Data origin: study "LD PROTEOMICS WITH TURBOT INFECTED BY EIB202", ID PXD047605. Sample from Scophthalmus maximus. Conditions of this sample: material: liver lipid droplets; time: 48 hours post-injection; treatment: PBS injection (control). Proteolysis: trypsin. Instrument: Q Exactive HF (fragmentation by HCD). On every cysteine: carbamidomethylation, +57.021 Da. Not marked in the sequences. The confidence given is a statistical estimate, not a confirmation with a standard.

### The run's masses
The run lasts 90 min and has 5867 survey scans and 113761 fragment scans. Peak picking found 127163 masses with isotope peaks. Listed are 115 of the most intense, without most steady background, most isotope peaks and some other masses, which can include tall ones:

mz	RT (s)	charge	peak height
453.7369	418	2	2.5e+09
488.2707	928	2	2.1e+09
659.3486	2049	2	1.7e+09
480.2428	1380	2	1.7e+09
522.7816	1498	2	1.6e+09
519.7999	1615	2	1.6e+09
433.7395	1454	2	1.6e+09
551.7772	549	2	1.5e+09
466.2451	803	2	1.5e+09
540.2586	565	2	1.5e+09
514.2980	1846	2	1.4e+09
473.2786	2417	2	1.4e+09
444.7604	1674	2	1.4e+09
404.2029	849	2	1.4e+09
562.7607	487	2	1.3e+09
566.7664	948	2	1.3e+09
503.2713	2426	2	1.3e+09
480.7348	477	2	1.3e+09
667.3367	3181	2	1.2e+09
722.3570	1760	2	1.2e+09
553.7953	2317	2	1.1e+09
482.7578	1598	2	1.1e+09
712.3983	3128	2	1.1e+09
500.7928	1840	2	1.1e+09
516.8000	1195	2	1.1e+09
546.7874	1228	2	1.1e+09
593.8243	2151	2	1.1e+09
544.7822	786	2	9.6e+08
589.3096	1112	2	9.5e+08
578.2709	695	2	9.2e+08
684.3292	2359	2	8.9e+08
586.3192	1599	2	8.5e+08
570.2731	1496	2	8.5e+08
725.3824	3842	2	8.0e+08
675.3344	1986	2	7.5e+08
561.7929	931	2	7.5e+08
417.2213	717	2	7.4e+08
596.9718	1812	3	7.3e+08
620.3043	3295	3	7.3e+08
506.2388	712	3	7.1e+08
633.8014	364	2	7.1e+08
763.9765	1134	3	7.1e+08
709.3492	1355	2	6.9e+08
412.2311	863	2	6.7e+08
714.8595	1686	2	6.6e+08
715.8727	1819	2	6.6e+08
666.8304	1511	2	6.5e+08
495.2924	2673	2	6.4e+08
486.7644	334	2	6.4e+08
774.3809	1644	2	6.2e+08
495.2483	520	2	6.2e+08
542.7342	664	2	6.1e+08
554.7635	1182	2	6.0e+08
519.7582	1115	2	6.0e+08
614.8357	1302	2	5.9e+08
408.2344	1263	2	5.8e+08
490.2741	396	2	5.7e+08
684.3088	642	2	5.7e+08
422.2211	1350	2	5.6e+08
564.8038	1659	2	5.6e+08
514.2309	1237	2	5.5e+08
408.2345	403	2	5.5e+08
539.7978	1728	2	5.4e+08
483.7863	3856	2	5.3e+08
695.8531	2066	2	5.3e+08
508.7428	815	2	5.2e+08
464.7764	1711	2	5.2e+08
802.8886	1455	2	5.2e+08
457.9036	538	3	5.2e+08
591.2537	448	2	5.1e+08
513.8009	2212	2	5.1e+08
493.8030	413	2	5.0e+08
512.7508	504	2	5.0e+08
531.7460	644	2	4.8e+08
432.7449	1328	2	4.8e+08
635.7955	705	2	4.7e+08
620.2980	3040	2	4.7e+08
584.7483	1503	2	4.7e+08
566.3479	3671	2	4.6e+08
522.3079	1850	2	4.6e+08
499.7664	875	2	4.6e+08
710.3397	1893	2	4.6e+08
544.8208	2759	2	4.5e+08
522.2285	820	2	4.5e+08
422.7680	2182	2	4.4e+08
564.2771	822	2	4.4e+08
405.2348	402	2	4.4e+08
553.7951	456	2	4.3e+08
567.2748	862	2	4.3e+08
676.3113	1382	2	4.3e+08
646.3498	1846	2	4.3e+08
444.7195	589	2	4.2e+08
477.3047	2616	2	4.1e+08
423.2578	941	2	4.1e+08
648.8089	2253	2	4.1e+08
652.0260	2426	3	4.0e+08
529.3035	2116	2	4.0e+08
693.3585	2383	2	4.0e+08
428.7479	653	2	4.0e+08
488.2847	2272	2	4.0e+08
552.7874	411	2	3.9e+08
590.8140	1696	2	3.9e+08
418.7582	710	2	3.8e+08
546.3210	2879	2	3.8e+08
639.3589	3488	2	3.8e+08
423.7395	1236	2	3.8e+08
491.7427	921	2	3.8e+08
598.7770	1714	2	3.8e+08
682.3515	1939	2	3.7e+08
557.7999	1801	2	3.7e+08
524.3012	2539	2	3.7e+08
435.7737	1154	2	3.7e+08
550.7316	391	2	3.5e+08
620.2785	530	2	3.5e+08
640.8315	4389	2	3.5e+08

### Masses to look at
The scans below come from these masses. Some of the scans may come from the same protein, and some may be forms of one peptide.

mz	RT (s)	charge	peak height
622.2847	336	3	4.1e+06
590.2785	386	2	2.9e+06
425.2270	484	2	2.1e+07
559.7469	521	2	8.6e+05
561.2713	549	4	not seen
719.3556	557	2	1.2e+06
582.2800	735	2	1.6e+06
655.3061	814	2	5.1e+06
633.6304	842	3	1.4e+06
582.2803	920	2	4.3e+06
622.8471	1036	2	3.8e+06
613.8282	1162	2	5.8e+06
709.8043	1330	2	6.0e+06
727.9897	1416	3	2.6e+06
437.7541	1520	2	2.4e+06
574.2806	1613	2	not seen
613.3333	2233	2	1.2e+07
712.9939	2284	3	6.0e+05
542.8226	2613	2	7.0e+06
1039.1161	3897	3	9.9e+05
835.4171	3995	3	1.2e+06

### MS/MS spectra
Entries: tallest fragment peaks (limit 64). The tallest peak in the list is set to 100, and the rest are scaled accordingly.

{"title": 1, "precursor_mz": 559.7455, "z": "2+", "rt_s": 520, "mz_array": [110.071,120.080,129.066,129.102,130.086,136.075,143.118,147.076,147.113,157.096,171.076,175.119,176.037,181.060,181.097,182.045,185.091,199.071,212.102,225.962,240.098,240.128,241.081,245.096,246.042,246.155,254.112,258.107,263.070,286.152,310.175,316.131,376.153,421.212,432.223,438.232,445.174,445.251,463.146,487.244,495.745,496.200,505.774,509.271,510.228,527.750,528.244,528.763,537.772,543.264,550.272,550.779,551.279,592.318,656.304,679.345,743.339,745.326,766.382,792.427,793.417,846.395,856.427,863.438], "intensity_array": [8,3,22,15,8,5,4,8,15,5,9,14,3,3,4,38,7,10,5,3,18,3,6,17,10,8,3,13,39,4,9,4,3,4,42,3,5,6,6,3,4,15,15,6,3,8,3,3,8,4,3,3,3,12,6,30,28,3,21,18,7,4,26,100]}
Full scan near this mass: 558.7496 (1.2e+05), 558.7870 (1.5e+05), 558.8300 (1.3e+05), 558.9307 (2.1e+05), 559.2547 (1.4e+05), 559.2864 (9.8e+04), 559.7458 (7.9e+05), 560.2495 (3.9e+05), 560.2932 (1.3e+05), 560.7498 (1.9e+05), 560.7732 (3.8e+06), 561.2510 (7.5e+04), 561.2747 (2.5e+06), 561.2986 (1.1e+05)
Best candidate: DM[+15.9949]LSM[+15.9949]AQYK
Match probability: 0.99
Alternative assignments: none found
Source protein: Vitellogenin domain-containing protein (apoba, A0A8D3CAT6)
Assigned peaks: 129.102 y1-H2O+, 130.086 y1-NH3+, 136.075 immonium Y, 147.113 y1+, 199.071 b2-CH4SO+, 263.070 b2+, 310.175 y2+, 376.153 b3+, 421.212 y3-NH3+, 438.232 y3+, 445.174 b4-H2O+, 509.271 y4+, 527.750 precursor-CH4SO++, 656.304 y5+, 679.345 y6-CH4SO+, 743.339 y6+, 792.427 y7-CH4SO+, 856.427 y7+

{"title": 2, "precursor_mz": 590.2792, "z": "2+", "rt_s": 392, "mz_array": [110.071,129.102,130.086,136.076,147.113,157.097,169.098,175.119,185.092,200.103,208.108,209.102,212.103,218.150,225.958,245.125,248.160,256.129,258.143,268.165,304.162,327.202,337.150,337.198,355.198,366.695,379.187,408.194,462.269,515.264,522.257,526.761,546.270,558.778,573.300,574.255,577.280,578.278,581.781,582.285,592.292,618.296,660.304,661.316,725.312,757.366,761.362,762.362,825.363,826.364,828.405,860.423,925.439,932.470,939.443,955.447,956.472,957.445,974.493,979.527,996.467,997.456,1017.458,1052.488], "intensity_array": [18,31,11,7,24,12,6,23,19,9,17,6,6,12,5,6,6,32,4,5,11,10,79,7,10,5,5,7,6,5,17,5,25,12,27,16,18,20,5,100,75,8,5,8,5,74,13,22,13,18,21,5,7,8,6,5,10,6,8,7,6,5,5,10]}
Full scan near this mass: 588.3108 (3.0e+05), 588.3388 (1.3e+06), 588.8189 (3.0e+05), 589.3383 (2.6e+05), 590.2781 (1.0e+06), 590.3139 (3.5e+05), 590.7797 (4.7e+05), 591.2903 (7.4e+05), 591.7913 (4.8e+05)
Best candidate: SPAVTM[+15.9949]PTM[+15.9949]GR
Match probability: 0.90
Alternative assignments: none found
Source protein: Methylmalonate-semialdehyde/malonate-semialdehyde dehydrogenase [acylating], mitochondrial (ALDH6A1, A0A8D2ZRA8)
Assigned peaks: 157.097 a2+, 175.119 y1+, 185.092 b2+, 256.129 b3+, 327.202 a4+, 355.198 b4+, 577.280 y5+, 761.362 y7-CH4SO+, 825.363 y7+, 860.423 y8-CH4SO+

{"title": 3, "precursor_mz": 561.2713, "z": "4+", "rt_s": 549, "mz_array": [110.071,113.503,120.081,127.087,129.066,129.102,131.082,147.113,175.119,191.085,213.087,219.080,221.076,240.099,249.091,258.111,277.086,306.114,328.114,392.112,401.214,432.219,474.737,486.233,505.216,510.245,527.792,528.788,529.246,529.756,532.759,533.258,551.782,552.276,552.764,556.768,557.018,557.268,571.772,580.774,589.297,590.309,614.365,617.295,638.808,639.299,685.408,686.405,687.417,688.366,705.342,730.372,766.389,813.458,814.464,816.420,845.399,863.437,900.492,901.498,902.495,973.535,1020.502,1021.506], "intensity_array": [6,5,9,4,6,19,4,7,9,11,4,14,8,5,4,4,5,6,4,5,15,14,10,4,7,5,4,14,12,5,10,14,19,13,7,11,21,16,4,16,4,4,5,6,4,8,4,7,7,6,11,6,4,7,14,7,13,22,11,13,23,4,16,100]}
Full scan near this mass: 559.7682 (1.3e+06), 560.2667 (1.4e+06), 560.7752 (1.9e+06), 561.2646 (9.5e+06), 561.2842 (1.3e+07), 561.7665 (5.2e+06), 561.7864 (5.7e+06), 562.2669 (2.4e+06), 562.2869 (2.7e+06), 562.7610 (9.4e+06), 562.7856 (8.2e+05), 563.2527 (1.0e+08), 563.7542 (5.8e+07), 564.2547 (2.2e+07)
Best candidate: QSKPLHFEDPDDKDDVQTK
Match probability: 0.90
Alternative assignments: none found
Source protein: Vitellogenin domain-containing protein (apoba, A0A8D3CAT6)
Assigned peaks: 110.071 immonium H, 120.081 immonium F, 129.102 y1-H2O+, 147.113 y1+, 328.114 int DPD, 474.737 y8++, 532.759 b9-H2O++, 533.258 b9-NH3++, 556.768 precursor-H2O++++, 557.018 precursor-NH3++++, 557.268 precursor-NH3++++ 13C, 571.772 y10-H2O++, 580.774 y10++, 590.309 y5+, 638.808 b11-H2O++, 639.299 b11-NH3++, 705.342 y6+, 816.420 y7-NH3+
Looks chimeric with: M[+15.9949]ASGAASVVGPR, 2+, precursor 559.78. Ions: 175.119 y1+, 219.080 b2+, 306.114 b3+, 614.365 y6+, 813.458 y9+, 900.492 y10+

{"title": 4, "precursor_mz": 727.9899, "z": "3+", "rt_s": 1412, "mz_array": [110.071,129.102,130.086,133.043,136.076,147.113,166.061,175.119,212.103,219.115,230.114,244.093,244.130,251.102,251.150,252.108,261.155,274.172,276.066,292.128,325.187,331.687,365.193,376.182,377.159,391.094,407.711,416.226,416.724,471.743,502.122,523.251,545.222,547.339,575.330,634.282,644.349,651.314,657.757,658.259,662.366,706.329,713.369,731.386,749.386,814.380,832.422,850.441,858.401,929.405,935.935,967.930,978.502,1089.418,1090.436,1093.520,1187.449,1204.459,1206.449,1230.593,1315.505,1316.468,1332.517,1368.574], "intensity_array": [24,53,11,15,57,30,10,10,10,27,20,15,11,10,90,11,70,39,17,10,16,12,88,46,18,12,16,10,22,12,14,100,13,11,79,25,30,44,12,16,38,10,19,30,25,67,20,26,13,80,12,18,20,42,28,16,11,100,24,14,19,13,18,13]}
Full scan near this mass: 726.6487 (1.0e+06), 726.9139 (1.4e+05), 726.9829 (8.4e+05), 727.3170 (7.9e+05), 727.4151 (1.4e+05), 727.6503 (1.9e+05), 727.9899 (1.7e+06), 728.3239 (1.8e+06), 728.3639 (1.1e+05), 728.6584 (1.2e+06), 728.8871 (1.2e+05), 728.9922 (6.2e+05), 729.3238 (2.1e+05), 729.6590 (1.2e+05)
Best candidate: LHNPISSTQDCDYQFDNK
Match probability: 0.99
Alternative assignments: none found
Source protein: Vitellogenin domain-containing protein (apoba, A0A8D3CAT6)
Assigned peaks: 110.071 immonium H, 129.102 y1-H2O+, 130.086 y1-NH3+, 133.043 immonium C(cam), 136.076 immonium Y, 147.113 y1+, 212.103 int NP, 230.114 int TQ, 244.093 int QD, 244.130 y2-NH3+, 251.150 b2+, 252.108 int HN, 261.155 y2+, 276.066 int DC, 292.128 int YQ, 325.187 int NPI, 331.687 b6++, 365.193 b3+, 376.182 y3+, 391.094 int DCD, 416.724 b8-H2O++, 523.251 y4+, 545.222 y8++, 547.339 a5+, 575.330 b5+, 634.282 y5-NH3+, 644.349 b6-H2O+, 651.314 y5+, 657.757 y10-H2O++, 658.259 y10-NH3++, 662.366 b6+, 731.386 b7-H2O+, 749.386 b7+, 814.380 y6+, 832.422 b8-H2O+, 850.441 b8+, 929.405 y7+, 978.502 b9+, 1089.418 y8+, 1093.520 b10+, 1187.449 y9-NH3+, 1204.459 y9+, 1315.505 y10-NH3+, 1332.517 y10+, 1368.574 b12+

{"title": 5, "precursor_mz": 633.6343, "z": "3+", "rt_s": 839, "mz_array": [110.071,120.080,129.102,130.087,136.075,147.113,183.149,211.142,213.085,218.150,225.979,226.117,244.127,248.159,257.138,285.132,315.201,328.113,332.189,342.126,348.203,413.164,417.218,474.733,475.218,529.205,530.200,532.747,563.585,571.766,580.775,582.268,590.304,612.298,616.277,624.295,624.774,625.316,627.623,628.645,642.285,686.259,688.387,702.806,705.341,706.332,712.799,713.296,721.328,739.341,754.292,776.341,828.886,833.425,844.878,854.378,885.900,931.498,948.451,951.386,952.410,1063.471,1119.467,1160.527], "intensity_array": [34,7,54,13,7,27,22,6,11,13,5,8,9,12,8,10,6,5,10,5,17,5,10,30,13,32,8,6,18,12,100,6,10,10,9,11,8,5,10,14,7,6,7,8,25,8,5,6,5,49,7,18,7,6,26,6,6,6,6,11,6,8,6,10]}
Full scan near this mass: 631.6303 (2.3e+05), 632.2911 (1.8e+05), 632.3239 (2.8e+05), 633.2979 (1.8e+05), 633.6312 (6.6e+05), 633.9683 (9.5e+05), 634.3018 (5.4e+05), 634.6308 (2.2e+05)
Compared with scan 3, the neutral mass is about 343.18 Da lighter. The peaks in common include that scan's y1+, y5+, y6+, y8++ and y10++.
Best candidate: PLHFEDPDDKDDVQTK
Match probability: 0.99
Alternative assignments: none found
Source protein: Vitellogenin domain-containing protein (apoba, A0A8D3CAT6)
Assigned peaks: 110.071 immonium H, 120.080 immonium F, 129.102 y1-H2O+, 130.087 y1-NH3+, 147.113 y1+, 183.149 a2+, 211.142 b2+, 213.085 int DP, 244.127 int DK, 248.159 y2+, 257.138 int HF-CO, 285.132 int HF, 328.113 int DPD, 342.126 int EDP, 348.203 b3+, 417.218 y7++, 474.733 y8++, 529.205 int HFED, 563.585 y14+++, 571.766 y10-H2O++, 580.775 y10++, 590.304 y5+, 627.623 precursor-H2O+++, 686.259 int PDDKDD, 702.806 y12++, 705.341 y6+, 712.799 b12++, 713.296 b12++ 13C, 721.328 b6-H2O+, 739.341 b6+, 776.341 y13++, 833.425 y7+, 844.878 y14++, 948.451 y8+, 1063.471 y9+, 1160.527 y10+

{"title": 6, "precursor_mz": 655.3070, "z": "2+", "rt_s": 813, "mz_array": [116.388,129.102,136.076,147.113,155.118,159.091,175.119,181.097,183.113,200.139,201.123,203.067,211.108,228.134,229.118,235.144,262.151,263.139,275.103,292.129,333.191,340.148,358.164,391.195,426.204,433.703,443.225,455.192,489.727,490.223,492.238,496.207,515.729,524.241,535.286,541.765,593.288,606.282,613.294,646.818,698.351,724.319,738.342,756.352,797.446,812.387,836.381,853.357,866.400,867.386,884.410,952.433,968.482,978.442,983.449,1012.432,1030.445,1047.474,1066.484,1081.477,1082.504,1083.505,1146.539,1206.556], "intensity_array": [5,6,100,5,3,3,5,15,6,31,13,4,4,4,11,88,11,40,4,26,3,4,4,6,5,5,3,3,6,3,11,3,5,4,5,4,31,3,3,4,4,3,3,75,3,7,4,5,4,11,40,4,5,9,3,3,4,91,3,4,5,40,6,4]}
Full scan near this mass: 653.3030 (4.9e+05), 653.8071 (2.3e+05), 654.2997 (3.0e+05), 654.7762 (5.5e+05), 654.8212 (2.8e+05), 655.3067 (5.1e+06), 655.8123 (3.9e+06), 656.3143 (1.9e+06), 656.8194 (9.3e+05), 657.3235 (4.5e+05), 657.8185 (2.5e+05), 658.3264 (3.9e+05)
Best candidate: YVYQYTTESR
Match probability: 0.99
Alternative assignments: none found
Source protein: Vitellogenin domain-containing protein (apoba, A0A8D3CAT6)
Assigned peaks: 136.076 immonium Y, 175.119 y1+, 235.144 a2+, 262.151 y2+, 263.139 b2+, 292.129 int YQ, 391.195 y3+, 426.204 b3+, 433.703 y7-H2O++, 455.192 int YQY, 492.238 y4+, 515.729 y8-NH3++, 524.241 y8++, 593.288 y5+, 738.342 y6-H2O+, 756.352 y6+, 866.400 y7-H2O+, 867.386 y7-NH3+, 884.410 y7+, 1030.445 b8-H2O+, 1047.474 y8+, 1146.539 y9+
Looks chimeric with: EVEVEVESM[+15.9949]DK, 2+, precursor 655.30. Ions: 147.113 y1+, 229.118 b2+, 496.207 y4+, 724.319 y6+, 853.357 y7+, 952.433 y8+, 1081.477 y9+

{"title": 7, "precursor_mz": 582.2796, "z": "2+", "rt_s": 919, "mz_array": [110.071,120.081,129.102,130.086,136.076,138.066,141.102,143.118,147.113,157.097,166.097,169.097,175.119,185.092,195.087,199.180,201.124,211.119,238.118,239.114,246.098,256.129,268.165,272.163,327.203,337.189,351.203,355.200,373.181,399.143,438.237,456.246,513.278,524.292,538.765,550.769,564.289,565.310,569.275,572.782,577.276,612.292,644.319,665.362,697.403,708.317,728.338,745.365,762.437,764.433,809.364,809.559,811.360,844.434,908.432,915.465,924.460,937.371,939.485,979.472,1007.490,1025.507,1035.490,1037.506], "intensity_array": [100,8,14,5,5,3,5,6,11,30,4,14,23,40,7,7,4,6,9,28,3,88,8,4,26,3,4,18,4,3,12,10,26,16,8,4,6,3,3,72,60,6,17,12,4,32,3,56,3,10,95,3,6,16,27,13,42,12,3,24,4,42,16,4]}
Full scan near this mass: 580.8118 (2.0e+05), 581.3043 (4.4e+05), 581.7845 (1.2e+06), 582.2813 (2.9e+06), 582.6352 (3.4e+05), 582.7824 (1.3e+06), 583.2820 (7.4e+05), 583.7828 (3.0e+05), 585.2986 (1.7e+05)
Compared with scan 2, the neutral mass is about 16.00 Da lighter. The peaks in common include that scan's b2+, b3+, b4+, y1+ and y5+. Moved by the same mass: scan 2's y7+ to 809.364.
Best candidate: SPAVTMPTM[+15.9949]GR
Match probability: 0.99
Alternative assignments: none found
Source protein: Methylmalonate-semialdehyde/malonate-semialdehyde dehydrogenase [acylating], mitochondrial (ALDH6A1, A0A8D2ZRA8)
Assigned peaks: 141.102 int PA-CO, 157.097 a2+, 169.097 int PA, 175.119 y1+, 185.092 b2+, 201.124 int VT, 238.118 b3-H2O+, 256.129 b3+, 268.165 int PAV, 327.203 a4+, 337.189 b4-H2O+, 355.200 b4+, 438.237 b5-H2O+, 456.246 b5+, 513.278 y5-CH4SO+, 538.765 y10++, 569.275 b6-H2O+, 577.276 y5+, 644.319 y6-CH4SO+, 708.317 y6+, 745.365 y7-CH4SO+, 809.364 y7+, 844.434 y8-CH4SO+, 908.432 y8+, 979.472 y9+

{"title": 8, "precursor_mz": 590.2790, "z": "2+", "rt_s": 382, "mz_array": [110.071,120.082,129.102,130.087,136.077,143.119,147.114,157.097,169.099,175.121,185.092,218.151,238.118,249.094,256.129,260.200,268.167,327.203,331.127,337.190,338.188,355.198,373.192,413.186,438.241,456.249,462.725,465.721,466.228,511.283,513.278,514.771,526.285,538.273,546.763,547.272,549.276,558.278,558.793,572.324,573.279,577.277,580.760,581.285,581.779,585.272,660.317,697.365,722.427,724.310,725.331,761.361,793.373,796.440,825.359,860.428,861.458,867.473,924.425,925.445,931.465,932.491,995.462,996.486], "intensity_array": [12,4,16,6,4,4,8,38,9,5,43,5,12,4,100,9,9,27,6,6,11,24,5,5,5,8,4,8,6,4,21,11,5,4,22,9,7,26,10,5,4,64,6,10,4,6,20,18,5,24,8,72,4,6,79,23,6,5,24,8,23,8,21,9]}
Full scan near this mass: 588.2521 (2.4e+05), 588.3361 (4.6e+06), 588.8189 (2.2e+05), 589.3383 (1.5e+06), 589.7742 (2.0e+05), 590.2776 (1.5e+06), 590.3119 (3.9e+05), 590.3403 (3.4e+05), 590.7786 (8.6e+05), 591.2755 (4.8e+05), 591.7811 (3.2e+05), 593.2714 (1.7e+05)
The same precursor as scan 2 and at about the same time. Shared peaks include that scan's b2+, b3+, b4+, y1+, y5+ and y7+.
Best candidate: SPAVTM[+15.9949]PTM[+15.9949]GR
Match probability: 0.99
Alternative assignments: none found
Source protein: Methylmalonate-semialdehyde/malonate-semialdehyde dehydrogenase [acylating], mitochondrial (ALDH6A1, A0A8D2ZRA8)
Assigned peaks: 157.097 a2+, 169.099 int PA, 175.121 y1+, 185.092 b2+, 238.118 b3-H2O+, 256.129 b3+, 268.167 int PAV, 327.203 a4+, 337.190 b4-H2O+, 355.198 b4+, 413.186 y7++, 456.249 b5+, 513.278 y5-CH4SO+, 546.763 y10++, 558.278 precursor-CH4SO++, 577.277 y5+, 585.272 b6-H2O+, 660.317 y6-CH4SO+, 724.310 y6+, 761.361 y7-CH4SO+, 825.359 y7+, 860.428 y8-CH4SO+, 924.425 y8+, 931.465 y9-CH4SO+, 995.462 y9+

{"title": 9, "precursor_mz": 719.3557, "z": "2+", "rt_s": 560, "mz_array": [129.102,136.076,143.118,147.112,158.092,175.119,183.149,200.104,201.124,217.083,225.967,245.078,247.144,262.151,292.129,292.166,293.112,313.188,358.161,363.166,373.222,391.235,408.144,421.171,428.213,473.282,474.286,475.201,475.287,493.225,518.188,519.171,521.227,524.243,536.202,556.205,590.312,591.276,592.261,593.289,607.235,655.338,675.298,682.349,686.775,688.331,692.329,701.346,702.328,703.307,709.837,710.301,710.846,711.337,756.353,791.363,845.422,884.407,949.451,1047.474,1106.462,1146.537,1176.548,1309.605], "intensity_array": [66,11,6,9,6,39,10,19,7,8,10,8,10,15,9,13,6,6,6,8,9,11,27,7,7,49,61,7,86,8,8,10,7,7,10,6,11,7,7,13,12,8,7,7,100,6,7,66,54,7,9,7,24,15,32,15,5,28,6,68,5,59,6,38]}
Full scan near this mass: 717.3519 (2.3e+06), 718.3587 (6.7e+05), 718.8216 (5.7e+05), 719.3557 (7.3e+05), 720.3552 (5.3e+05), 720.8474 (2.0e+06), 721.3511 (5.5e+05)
Compared with scan 6, the neutral mass is about 128.10 Da heavier. Recurring here: that scan's y1+, y2+, y5+, y6+, y7+, y8+, y8++ and y9+. Moved by the same mass: scan 6's b2+ to 391.235 (b3+ here).
Best candidate: KYVYQYTTESR
Match probability: 0.99
Alternative assignments: none found
Source protein: Vitellogenin domain-containing protein (apoba, A0A8D3CAT6)
Assigned peaks: 136.076 immonium Y, 158.092 y1-NH3+, 175.119 y1+, 262.151 y2+, 292.166 b2+, 373.222 b3-H2O+, 391.235 b3+, 524.243 y8++, 593.289 y5+, 682.349 b5+, 710.846 precursor-NH3++, 756.353 y6+, 845.422 b6+, 884.407 y7+, 1047.474 y8+, 1146.537 y9+, 1176.548 b9+, 1309.605 y10+

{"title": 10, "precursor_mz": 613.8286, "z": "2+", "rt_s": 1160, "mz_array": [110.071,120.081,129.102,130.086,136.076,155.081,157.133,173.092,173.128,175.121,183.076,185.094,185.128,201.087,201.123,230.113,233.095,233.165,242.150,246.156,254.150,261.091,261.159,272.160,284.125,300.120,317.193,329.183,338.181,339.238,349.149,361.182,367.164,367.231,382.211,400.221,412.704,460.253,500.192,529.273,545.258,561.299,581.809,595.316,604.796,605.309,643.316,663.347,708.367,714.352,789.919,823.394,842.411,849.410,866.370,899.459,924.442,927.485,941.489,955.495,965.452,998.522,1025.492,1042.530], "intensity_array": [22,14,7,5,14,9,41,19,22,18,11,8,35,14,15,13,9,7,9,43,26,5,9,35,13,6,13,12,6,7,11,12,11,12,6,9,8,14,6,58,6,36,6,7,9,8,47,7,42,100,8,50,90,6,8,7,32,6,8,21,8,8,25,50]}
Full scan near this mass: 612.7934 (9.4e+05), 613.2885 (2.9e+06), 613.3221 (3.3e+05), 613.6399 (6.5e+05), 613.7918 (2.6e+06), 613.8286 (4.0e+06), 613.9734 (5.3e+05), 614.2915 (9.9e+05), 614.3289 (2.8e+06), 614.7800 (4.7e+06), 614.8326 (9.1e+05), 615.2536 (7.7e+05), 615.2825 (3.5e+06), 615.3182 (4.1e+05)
Best candidate: ALSLQANPDAAR
Match probability: 0.99
Alternative assignments: none found
Source protein: Vitellogenin domain-containing protein (apoba, A0A8D3CAT6)
Assigned peaks: 157.133 a2+, 173.128 int LS-CO, 175.121 y1+, 185.128 b2+, 201.123 int LS, 242.150 int LQ, 246.156 y2+, 254.150 b3-H2O+, 272.160 b3+, 284.125 int PDA, 317.193 y3+, 329.183 int SLQ, 367.231 b4-H2O+, 400.221 int SLQA, 412.704 y8-H2O++, 529.273 y5+, 605.309 precursor-NH3++, 643.316 y6+, 714.352 y7+, 842.411 y8+, 955.495 y9+, 1025.492 y10-NH3+, 1042.530 y10+

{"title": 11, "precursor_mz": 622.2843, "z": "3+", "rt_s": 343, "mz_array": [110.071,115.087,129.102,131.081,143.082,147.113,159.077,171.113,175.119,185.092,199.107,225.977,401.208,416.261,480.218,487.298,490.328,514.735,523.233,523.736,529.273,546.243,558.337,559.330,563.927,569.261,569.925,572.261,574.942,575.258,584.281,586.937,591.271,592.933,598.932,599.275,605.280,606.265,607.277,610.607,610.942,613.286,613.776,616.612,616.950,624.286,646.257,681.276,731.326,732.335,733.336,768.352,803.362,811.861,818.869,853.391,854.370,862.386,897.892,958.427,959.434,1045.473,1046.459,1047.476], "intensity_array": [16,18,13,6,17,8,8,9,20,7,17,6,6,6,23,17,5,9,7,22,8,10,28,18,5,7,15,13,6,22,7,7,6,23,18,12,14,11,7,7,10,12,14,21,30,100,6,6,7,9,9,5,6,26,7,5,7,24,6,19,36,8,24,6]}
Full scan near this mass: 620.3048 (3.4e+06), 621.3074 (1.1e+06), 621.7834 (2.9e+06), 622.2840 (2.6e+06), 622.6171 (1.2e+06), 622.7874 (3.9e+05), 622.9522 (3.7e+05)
Best candidate: none found

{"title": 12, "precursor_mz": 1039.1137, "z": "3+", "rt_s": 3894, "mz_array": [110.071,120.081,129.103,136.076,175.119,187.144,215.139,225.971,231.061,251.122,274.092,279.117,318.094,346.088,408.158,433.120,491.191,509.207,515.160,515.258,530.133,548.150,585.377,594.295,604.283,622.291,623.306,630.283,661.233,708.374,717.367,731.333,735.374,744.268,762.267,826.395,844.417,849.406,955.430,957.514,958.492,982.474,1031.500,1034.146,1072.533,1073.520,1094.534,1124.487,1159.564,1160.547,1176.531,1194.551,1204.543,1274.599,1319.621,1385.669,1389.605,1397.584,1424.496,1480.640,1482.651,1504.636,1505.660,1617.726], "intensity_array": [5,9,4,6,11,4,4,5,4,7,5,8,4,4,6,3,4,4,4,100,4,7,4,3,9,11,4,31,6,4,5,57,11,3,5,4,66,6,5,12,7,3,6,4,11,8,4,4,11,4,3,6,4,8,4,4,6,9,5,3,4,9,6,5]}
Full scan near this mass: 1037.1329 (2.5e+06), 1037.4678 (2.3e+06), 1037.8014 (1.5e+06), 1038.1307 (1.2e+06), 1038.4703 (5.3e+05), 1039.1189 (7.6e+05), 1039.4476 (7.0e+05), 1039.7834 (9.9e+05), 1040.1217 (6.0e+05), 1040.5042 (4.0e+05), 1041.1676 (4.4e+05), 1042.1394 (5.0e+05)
Best candidate: FMETLLNDCSGETLDDDSDILTDPNER
Match probability: 0.99
Alternative assignments: none found
Source protein: Vitellogenin domain-containing protein (apoba, A0A8D3CAT6)
Assigned peaks: 120.081 immonium F, 175.119 y1+, 187.144 int TL-CO, 215.139 int TL, 231.061 int DD, 251.122 a2+, 279.117 b2+, 318.094 int DDS, 346.088 int DDD, 408.158 b3+, 433.120 int DDDS, 491.191 b4-H2O+, 509.207 b4+, 515.258 y4+, 594.295 a5+, 604.283 b5-H2O+, 622.291 b5+, 630.283 y5+, 717.367 b6-H2O+, 731.333 y6+, 735.374 b6+, 826.395 y7-H2O+, 844.417 y7+, 849.406 b7+, 957.514 y8+, 1072.533 y9+, 1124.487 b9+, 1159.564 y10+, 1274.599 y11+, 1389.605 y12+, 1397.584 b12+, 1504.636 y13+, 1617.726 y14+

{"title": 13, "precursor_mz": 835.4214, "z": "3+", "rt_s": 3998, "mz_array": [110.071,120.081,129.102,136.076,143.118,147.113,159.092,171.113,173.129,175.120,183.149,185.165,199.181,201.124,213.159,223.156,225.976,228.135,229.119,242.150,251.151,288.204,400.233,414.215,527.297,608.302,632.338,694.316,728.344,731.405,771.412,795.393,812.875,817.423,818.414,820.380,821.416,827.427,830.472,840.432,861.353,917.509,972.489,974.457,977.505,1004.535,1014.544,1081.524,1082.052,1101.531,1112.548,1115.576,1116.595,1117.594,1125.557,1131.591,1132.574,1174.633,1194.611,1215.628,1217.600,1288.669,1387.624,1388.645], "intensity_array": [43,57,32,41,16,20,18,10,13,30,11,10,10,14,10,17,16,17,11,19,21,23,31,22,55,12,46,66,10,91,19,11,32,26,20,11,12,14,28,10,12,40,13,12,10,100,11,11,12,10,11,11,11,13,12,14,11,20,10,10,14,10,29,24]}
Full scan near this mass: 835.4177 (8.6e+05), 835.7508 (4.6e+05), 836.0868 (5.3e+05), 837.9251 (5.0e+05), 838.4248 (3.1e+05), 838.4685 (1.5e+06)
Best candidate: HIYLPFSNEDNGLSSVVTQDLR
Match probability: 0.99
Alternative assignments: none found
Source protein: Vitellogenin domain-containing protein (apoba, A0A8D3CAT6)
Assigned peaks: 110.071 immonium H, 120.081 immonium F, 136.076 immonium Y, 143.118 int GL-CO, 171.113 int GL, 173.129 int LS-CO, 175.120 y1+, 201.124 int LS, 223.156 a2+, 229.119 int DL, 251.151 b2+, 288.204 y2+, 414.215 b3+, 527.297 b4+, 632.338 y5+, 694.316 b12++, 731.405 y6+, 771.412 b6+, 830.472 y7+, 840.432 b7-H2O+, 917.509 y8+, 972.489 b8+, 1004.535 y9+, 1101.531 b9+, 1174.633 y11+, 1288.669 y12+, 1387.624 b12+

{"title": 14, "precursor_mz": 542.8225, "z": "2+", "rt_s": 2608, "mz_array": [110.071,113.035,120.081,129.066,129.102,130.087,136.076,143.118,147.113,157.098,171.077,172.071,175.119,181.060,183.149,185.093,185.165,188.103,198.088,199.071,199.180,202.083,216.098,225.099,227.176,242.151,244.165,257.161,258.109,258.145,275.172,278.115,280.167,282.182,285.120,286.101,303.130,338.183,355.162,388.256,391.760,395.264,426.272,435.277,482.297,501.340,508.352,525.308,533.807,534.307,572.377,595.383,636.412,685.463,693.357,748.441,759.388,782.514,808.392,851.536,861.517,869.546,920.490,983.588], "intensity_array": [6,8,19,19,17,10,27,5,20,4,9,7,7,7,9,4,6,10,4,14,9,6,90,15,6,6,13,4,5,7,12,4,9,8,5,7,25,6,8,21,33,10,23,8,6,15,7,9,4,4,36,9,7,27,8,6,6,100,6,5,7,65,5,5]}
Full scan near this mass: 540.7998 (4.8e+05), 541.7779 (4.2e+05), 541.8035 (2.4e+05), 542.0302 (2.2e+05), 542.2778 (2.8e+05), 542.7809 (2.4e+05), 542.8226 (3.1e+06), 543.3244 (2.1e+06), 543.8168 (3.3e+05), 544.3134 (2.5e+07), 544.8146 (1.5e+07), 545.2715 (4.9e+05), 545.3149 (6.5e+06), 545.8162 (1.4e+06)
Best candidate: TNSPLALLQK
Match probability: 0.99
Alternative assignments: none found
Source protein: Vitellogenin domain-containing protein (apoba, A0A8D3CAT6)
Assigned peaks: 129.102 y1-H2O+, 130.087 y1-NH3+, 147.113 y1+, 157.098 int SP-CO, 185.093 int SP, 188.103 a2+, 198.088 b2-H2O+, 199.071 b2-NH3+, 199.180 int LL-CO, 202.083 int NS, 216.098 b2+, 227.176 int LL, 242.151 int LQ, 257.161 y2-H2O+, 258.145 y2-NH3+, 275.172 y2+, 282.182 int PLA, 285.120 b3-H2O+, 286.101 b3-NH3+, 303.130 b3+, 388.256 y3+, 391.760 y7++, 395.264 int PLAL, 426.272 y8-H2O++, 435.277 y8++, 501.340 y4+, 508.352 int PLALL, 534.307 precursor-NH3++, 572.377 y5+, 636.412 int PLALLQ, 685.463 y6+, 782.514 y7+, 851.536 y8-H2O+, 869.546 y8+, 983.588 y9+

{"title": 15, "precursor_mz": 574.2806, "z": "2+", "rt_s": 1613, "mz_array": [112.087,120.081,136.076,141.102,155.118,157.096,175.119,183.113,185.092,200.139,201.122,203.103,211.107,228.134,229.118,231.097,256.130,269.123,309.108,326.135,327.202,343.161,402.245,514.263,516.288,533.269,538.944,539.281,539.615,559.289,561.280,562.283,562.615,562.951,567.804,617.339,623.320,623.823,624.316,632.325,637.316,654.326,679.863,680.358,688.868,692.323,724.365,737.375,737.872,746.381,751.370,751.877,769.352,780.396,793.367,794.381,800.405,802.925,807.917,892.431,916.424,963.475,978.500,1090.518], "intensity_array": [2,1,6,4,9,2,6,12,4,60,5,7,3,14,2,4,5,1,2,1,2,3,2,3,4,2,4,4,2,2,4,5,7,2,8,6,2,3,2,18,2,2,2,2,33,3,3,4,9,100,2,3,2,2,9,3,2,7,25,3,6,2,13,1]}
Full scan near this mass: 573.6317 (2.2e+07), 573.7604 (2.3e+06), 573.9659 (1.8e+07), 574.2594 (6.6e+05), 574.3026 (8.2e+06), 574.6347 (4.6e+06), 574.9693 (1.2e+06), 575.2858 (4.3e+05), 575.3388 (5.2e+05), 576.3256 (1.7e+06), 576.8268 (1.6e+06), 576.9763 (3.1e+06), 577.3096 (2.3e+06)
Compared with scan 7, the neutral mass is about 16.00 Da lighter. Recurring here: scan 7's b2+, b3+ and y1+. Shifted by that mass: scan 7's y5+ to 561.280, y6+ to 692.323, y7+ to 793.367, y8+ to 892.431, y9+ to 963.475.
Best candidate: SPAVTMPTMGR
Match probability: 0.90
Alternative assignments: none found
Source protein: Methylmalonate-semialdehyde/malonate-semialdehyde dehydrogenase [acylating], mitochondrial (ALDH6A1, A0A8D2ZRA8)
Assigned peaks: 112.087 immonium R-NH3, 157.096 a2+, 175.119 y1+, 185.092 b2+, 228.134 a3+, 256.130 b3+, 561.280 y5+, 692.323 y6+, 793.367 y7+, 892.431 y8+, 916.424 b9+, 963.475 y9+
Looks chimeric with: NLDIERPTYTNLNR, 3+, precursor 573.63. Ions: 343.161 b3+, 402.245 y3+, 516.288 y4+, 617.339 y5+, 780.396 y6+, 978.500 y8+

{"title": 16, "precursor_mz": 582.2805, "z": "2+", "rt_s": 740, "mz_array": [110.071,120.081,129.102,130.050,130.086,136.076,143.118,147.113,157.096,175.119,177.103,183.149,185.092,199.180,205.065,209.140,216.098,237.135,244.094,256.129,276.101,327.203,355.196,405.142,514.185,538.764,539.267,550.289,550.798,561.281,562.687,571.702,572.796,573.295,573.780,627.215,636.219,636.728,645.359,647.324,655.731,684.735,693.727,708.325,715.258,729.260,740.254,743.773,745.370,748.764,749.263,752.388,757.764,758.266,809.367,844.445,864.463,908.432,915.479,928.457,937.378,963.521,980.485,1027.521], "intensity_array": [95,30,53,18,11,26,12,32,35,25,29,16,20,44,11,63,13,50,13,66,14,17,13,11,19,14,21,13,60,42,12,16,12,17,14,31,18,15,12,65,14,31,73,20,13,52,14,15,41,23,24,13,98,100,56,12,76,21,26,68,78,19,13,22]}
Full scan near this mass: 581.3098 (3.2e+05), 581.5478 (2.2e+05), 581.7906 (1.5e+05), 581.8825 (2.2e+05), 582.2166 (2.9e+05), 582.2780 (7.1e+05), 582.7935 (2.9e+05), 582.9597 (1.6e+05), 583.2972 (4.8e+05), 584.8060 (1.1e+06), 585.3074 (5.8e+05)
The same precursor as scan 7, but 3 min earlier. A modification may sit on another residue here, which would move the fragments between the two sites. Shared peaks include scan 7's b2+, b3+, b4+, y1+, y6+, y7+, y8+ and y10++.
Best candidate: SPAVTM[+15.9949]PTMGR
Match probability: 0.98
Alternative assignments: none found
Source protein: Methylmalonate-semialdehyde/malonate-semialdehyde dehydrogenase [acylating], mitochondrial (ALDH6A1, A0A8D2ZRA8)
Assigned peaks: 157.096 a2+, 175.119 y1+, 185.092 b2+, 256.129 b3+, 327.203 a4+, 355.196 b4+, 538.764 y10++, 561.281 y5+, 708.325 y6+, 745.370 y7-CH4SO+, 809.367 y7+, 908.432 y8+

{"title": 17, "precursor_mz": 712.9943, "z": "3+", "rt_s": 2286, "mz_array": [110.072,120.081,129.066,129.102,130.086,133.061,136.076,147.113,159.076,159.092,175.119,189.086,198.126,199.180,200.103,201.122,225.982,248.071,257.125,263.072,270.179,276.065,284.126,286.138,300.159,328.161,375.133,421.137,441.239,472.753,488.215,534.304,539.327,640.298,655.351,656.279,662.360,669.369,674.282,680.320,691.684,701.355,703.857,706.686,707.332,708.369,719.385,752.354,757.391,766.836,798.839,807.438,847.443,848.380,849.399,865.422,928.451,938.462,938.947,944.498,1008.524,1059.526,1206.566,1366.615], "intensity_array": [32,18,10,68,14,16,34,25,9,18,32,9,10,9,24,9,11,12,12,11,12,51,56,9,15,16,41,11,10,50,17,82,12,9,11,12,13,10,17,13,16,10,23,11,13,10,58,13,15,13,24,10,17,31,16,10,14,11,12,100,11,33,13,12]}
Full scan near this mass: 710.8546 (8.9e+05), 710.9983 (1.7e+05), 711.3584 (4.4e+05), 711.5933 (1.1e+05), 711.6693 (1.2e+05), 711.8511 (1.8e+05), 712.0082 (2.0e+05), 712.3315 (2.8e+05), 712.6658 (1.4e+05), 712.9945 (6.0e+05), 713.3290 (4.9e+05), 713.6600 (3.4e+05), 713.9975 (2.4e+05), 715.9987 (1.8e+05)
Best candidate: DCVLGEVSAM[+15.9949]DPQGQPVYR
Match probability: 0.99
Alternative assignments: none found
Source protein: Vitellogenin domain-containing protein (apoba, A0A8D3CAT6)
Assigned peaks: 136.076 immonium Y, 159.076 int SA, 175.119 y1+, 248.071 a2+, 263.072 int M[+15.9949]D, 270.179 int VLG, 276.065 b2+, 286.138 int GEV, 375.133 b3+, 421.137 int SAM[+15.9949]D, 472.753 y8++, 488.215 b4+, 534.304 y4+, 656.279 b6-H2O+, 662.360 y5+, 674.282 b6+, 707.332 precursor-NH3+++, 719.385 y6+, 847.443 y7+, 944.498 y8+, 1059.526 y9+, 1206.566 y10+

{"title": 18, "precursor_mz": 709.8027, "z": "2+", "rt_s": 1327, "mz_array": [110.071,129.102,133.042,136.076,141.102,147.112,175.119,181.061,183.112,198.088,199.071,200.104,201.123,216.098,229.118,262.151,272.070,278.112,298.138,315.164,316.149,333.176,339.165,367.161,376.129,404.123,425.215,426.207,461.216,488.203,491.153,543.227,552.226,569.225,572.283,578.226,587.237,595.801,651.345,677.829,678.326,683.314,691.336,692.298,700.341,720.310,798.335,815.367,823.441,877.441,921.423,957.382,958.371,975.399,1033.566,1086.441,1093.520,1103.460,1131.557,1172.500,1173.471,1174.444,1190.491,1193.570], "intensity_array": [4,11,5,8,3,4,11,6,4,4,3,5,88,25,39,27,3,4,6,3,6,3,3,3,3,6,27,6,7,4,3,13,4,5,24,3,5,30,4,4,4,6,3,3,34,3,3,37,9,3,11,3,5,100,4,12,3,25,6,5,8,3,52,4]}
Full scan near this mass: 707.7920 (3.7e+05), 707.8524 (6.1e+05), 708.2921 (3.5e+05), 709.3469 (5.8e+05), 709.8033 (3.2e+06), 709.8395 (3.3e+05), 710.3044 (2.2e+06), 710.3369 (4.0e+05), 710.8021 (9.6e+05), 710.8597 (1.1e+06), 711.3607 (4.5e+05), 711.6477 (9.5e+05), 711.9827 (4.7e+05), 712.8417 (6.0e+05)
Best candidate: DLSQCDQFYSR
Match probability: 0.99
Alternative assignments: none found
Source protein: Vitellogenin domain-containing protein (apoba, A0A8D3CAT6)
Assigned peaks: 133.042 immonium C(cam), 136.076 immonium Y, 175.119 y1+, 198.088 int SQ-H2O, 201.123 a2+, 216.098 int SQ, 229.118 b2+, 262.151 y2+, 298.138 b3-H2O+, 316.149 b3+, 376.129 int SQC, 404.123 int QCD, 425.215 y3+, 488.203 y7++, 491.153 int SQCD, 543.227 y8-H2O++, 572.283 y4+, 587.237 y9-NH3++, 683.314 y5-NH3+, 700.341 y5+, 798.335 y6-NH3+, 815.367 y6+, 957.382 y7-H2O+, 958.371 y7-NH3+, 975.399 y7+, 1103.460 y8+, 1173.471 y9-NH3+, 1190.491 y9+

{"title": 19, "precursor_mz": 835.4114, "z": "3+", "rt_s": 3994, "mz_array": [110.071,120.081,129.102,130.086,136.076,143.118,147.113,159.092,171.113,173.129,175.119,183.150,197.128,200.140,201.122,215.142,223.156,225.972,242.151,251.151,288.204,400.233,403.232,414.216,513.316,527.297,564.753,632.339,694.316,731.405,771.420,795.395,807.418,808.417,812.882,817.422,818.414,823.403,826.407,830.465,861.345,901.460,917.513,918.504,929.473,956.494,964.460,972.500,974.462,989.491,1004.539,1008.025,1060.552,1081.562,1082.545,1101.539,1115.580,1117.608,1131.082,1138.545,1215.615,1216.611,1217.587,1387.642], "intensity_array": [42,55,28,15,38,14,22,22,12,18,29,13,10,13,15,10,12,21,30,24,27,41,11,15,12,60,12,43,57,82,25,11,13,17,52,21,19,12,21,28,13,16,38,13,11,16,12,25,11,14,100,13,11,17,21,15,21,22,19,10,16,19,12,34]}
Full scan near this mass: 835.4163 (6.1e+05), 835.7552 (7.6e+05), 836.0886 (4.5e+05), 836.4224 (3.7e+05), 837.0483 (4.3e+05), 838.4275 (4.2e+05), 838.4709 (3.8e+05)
The same precursor as scan 13 and at about the same time. Recurring here: scan 13's b12++, y1+, y2+, y5+, y6+, y7+, y8+ and y9+.
Best candidate: HIYLPFSNEDNGLSSVVTQDLR
Match probability: 0.90
Alternative assignments: none found
Source protein: Vitellogenin domain-containing protein (apoba, A0A8D3CAT6)
Assigned peaks: 110.071 immonium H, 120.081 immonium F, 136.076 immonium Y, 143.118 int GL-CO, 171.113 int GL, 173.129 int LS-CO, 175.119 y1+, 201.122 int LS, 223.156 a2+, 251.151 b2+, 288.204 y2+, 403.232 y3+, 414.216 b3+, 527.297 b4+, 632.339 y5+, 694.316 b12++, 731.405 y6+, 771.420 b6+, 830.465 y7+, 917.513 y8+, 972.500 b8+, 989.491 y18++, 1004.539 y9+, 1101.539 b9+, 1117.608 y10+, 1387.642 b12+

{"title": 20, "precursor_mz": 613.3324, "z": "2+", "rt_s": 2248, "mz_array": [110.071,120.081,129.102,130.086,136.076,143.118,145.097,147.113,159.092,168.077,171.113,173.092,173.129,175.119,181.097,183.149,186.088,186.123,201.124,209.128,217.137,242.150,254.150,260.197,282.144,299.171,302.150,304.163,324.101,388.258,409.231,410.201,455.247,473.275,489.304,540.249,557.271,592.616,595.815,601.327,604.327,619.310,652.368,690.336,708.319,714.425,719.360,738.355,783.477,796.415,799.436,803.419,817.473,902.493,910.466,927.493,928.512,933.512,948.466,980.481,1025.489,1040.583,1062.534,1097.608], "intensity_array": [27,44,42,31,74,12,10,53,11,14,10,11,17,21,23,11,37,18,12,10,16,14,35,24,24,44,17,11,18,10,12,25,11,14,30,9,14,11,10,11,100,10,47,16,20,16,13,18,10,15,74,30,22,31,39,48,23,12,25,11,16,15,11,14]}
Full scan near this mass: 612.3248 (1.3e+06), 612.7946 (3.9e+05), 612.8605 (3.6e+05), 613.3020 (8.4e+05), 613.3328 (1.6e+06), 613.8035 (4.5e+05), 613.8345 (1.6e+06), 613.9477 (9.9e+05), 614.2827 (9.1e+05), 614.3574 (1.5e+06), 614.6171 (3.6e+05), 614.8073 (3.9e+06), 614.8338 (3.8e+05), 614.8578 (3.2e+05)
Best candidate: QGIQFYTQIK
Match probability: 0.99
Alternative assignments: none found
Source protein: Methylmalonate-semialdehyde/malonate-semialdehyde dehydrogenase [acylating], mitochondrial (ALDH6A1, A0A8D2ZRA8)
Assigned peaks: 120.081 immonium F, 129.102 y1-H2O+, 130.086 y1-NH3+, 136.076 immonium Y, 143.118 int GI-CO, 147.113 y1+, 168.077 b2-H2O+, 171.113 int GI, 186.088 b2+, 242.150 int IQ, 260.197 y2+, 282.144 b3-NH3+, 299.171 b3+, 388.258 y3+, 410.201 b4-NH3+, 455.247 y7-H2O++, 489.304 y4+, 540.249 int QFYT, 557.271 b5-NH3+, 604.327 precursor-H2O++, 652.368 y5+, 719.360 b6-H2O+, 799.436 y6+, 910.466 y7-NH3+, 927.493 y7+, 948.466 b8-H2O+, 1040.583 y8+, 1062.534 b9-NH3+, 1097.608 y9+

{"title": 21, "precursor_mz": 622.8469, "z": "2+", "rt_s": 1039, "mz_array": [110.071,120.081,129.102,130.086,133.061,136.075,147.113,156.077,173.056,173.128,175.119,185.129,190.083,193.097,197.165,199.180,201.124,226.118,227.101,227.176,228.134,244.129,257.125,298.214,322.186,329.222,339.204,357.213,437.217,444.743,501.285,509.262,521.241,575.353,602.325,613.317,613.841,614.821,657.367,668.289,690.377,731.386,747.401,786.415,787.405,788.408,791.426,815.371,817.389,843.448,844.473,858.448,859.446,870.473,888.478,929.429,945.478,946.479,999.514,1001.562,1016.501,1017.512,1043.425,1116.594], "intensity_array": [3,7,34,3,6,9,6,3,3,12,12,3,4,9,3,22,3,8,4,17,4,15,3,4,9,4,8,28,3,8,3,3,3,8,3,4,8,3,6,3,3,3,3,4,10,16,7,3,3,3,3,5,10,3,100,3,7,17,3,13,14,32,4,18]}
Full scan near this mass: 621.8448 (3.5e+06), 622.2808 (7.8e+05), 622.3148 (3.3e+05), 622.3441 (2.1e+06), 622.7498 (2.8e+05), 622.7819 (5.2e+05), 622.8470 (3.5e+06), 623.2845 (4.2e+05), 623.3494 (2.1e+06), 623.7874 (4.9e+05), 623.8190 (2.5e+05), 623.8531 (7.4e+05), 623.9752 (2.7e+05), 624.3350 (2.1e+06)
Best candidate: KDIPTDVTLSR
Match probability: 0.99
Alternative assignments: none found
Source protein: Vitellogenin domain-containing protein (apoba, A0A8D3CAT6)
Assigned peaks: 173.128 int VT-CO, 175.119 y1+, 201.124 int VT, 226.118 b2-H2O+, 227.101 b2-NH3+, 244.129 b2+, 329.222 a3+, 339.204 b3-H2O+, 357.213 b3+, 444.743 y8++, 501.285 y9++, 575.353 y5+, 613.841 precursor-H2O++, 690.377 y6+, 791.426 y7+, 888.478 y8+, 1001.562 y9+, 1116.594 y10+
Looks chimeric with: LLASAGQDNVVR, 2+, precursor 621.85. Ions: 227.176 b2+, 298.214 b3+, 602.325 y5+, 787.405 y7+, 858.448 y8+, 945.478 y9+

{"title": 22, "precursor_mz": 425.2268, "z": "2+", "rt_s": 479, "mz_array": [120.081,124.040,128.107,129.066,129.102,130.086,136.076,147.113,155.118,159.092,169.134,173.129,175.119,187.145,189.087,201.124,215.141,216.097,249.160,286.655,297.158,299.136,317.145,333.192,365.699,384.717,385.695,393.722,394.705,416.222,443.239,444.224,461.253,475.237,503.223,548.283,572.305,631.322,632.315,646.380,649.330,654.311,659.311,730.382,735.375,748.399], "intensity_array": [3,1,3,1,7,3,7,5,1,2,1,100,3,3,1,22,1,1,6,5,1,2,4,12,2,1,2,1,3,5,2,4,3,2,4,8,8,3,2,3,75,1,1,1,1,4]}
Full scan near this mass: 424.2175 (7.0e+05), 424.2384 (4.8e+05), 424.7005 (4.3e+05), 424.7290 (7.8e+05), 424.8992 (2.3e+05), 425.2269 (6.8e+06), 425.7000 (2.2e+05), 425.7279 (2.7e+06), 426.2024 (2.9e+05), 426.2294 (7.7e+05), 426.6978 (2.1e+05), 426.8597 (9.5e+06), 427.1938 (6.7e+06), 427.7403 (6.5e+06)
Best candidate: TVTSQWK
Match probability: 0.95
Alternative assignments: none found
Source protein: Methylmalonate-semialdehyde/malonate-semialdehyde dehydrogenase [acylating], mitochondrial (ALDH6A1, A0A8D2ZRA8)
Assigned peaks: 129.102 y1-H2O+, 130.086 y1-NH3+, 147.113 y1+, 159.092 immonium W, 173.129 a2+, 189.087 int TS, 201.124 b2+, 216.097 int SQ, 299.136 int TSQ-H2O, 317.145 int TSQ, 333.192 y2+, 365.699 y6-H2O++, 416.222 precursor-H2O++, 443.239 y3-H2O+, 444.224 y3-NH3+, 461.253 y3+, 503.223 int TSQW, 548.283 y4+, 631.322 y5-H2O+, 649.330 y5+, 730.382 y6-H2O+, 748.399 y6+

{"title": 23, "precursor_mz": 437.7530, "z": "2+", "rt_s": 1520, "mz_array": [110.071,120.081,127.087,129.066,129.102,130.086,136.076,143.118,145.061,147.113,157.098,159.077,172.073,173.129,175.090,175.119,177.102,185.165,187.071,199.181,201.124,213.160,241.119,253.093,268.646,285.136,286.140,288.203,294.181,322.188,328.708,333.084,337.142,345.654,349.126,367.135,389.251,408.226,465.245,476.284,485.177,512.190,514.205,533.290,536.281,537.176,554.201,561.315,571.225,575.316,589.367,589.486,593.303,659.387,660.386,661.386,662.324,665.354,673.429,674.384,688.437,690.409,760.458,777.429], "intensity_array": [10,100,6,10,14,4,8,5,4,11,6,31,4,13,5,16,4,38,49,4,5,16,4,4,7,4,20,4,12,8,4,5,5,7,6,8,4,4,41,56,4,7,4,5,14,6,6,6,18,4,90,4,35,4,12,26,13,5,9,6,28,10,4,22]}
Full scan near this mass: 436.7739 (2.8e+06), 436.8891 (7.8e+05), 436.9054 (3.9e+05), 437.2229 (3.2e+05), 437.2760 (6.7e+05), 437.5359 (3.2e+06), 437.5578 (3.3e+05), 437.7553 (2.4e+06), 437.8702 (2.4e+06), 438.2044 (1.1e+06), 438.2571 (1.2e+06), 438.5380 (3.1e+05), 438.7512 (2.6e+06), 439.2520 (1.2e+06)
Best candidate: DAVLSTLR
Match probability: 0.99
Alternative assignments: none found
Source protein: Vitellogenin domain-containing protein (apoba, A0A8D3CAT6)
Assigned peaks: 159.077 a2+, 175.119 y1+, 187.071 b2+, 286.140 b3+, 288.203 y2+, 389.251 y3+, 476.284 y4+, 589.367 y5+, 688.437 y6+

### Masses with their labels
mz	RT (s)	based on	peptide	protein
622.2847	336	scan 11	unassigned	-
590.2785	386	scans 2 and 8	SPAVTM[+15.9949]PTM[+15.9949]GR	ALDH6A1
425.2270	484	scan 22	TVTSQWK	ALDH6A1
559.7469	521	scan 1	DM[+15.9949]LSM[+15.9949]AQYK	apoba
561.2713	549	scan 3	QSKPLHFEDPDDKDDVQTK	apoba
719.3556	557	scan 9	KYVYQYTTESR	apoba
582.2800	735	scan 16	SPAVTM[+15.9949]PTMGR	ALDH6A1
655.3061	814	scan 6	YVYQYTTESR	apoba
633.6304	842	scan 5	PLHFEDPDDKDDVQTK	apoba
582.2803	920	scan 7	SPAVTMPTM[+15.9949]GR	ALDH6A1
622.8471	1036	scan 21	KDIPTDVTLSR	apoba
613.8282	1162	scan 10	ALSLQANPDAAR	apoba
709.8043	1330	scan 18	DLSQCDQFYSR	apoba
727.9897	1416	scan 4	LHNPISSTQDCDYQFDNK	apoba
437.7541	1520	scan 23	DAVLSTLR	apoba
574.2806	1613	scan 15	SPAVTMPTMGR	ALDH6A1
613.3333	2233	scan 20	QGIQFYTQIK	ALDH6A1
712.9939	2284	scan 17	DCVLGEVSAM[+15.9949]DPQGQPVYR	apoba
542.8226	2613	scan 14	TNSPLALLQK	apoba
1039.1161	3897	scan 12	FMETLLNDCSGETLDDDSDILTDPNER	apoba
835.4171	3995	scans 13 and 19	HIYLPFSNEDNGLSSVVTQDLR	apoba

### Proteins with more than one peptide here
- Scans 1, 3, 4, 5, 6, 9, 10, 12, 13, 14, 17, 18, 19, 21 and 23: 14 peptides of Vitellogenin domain-containing protein (apoba, A0A8D3CAT6). These scans cover residues 42-52, 87-105, 185-206, 209-236, 249-270, 288-314, 398-409, 412-420 and 451-477 of its 4376 residues.
- Scans 2, 7, 8, 15, 16, 20 and 22: 3 peptides of Methylmalonate-semialdehyde/malonate-semialdehyde dehydrogenase [acylating], mitochondrial (ALDH6A1, A0A8D2ZRA8). These scans cover residues 507-523 and 531-541 of its 541 residues.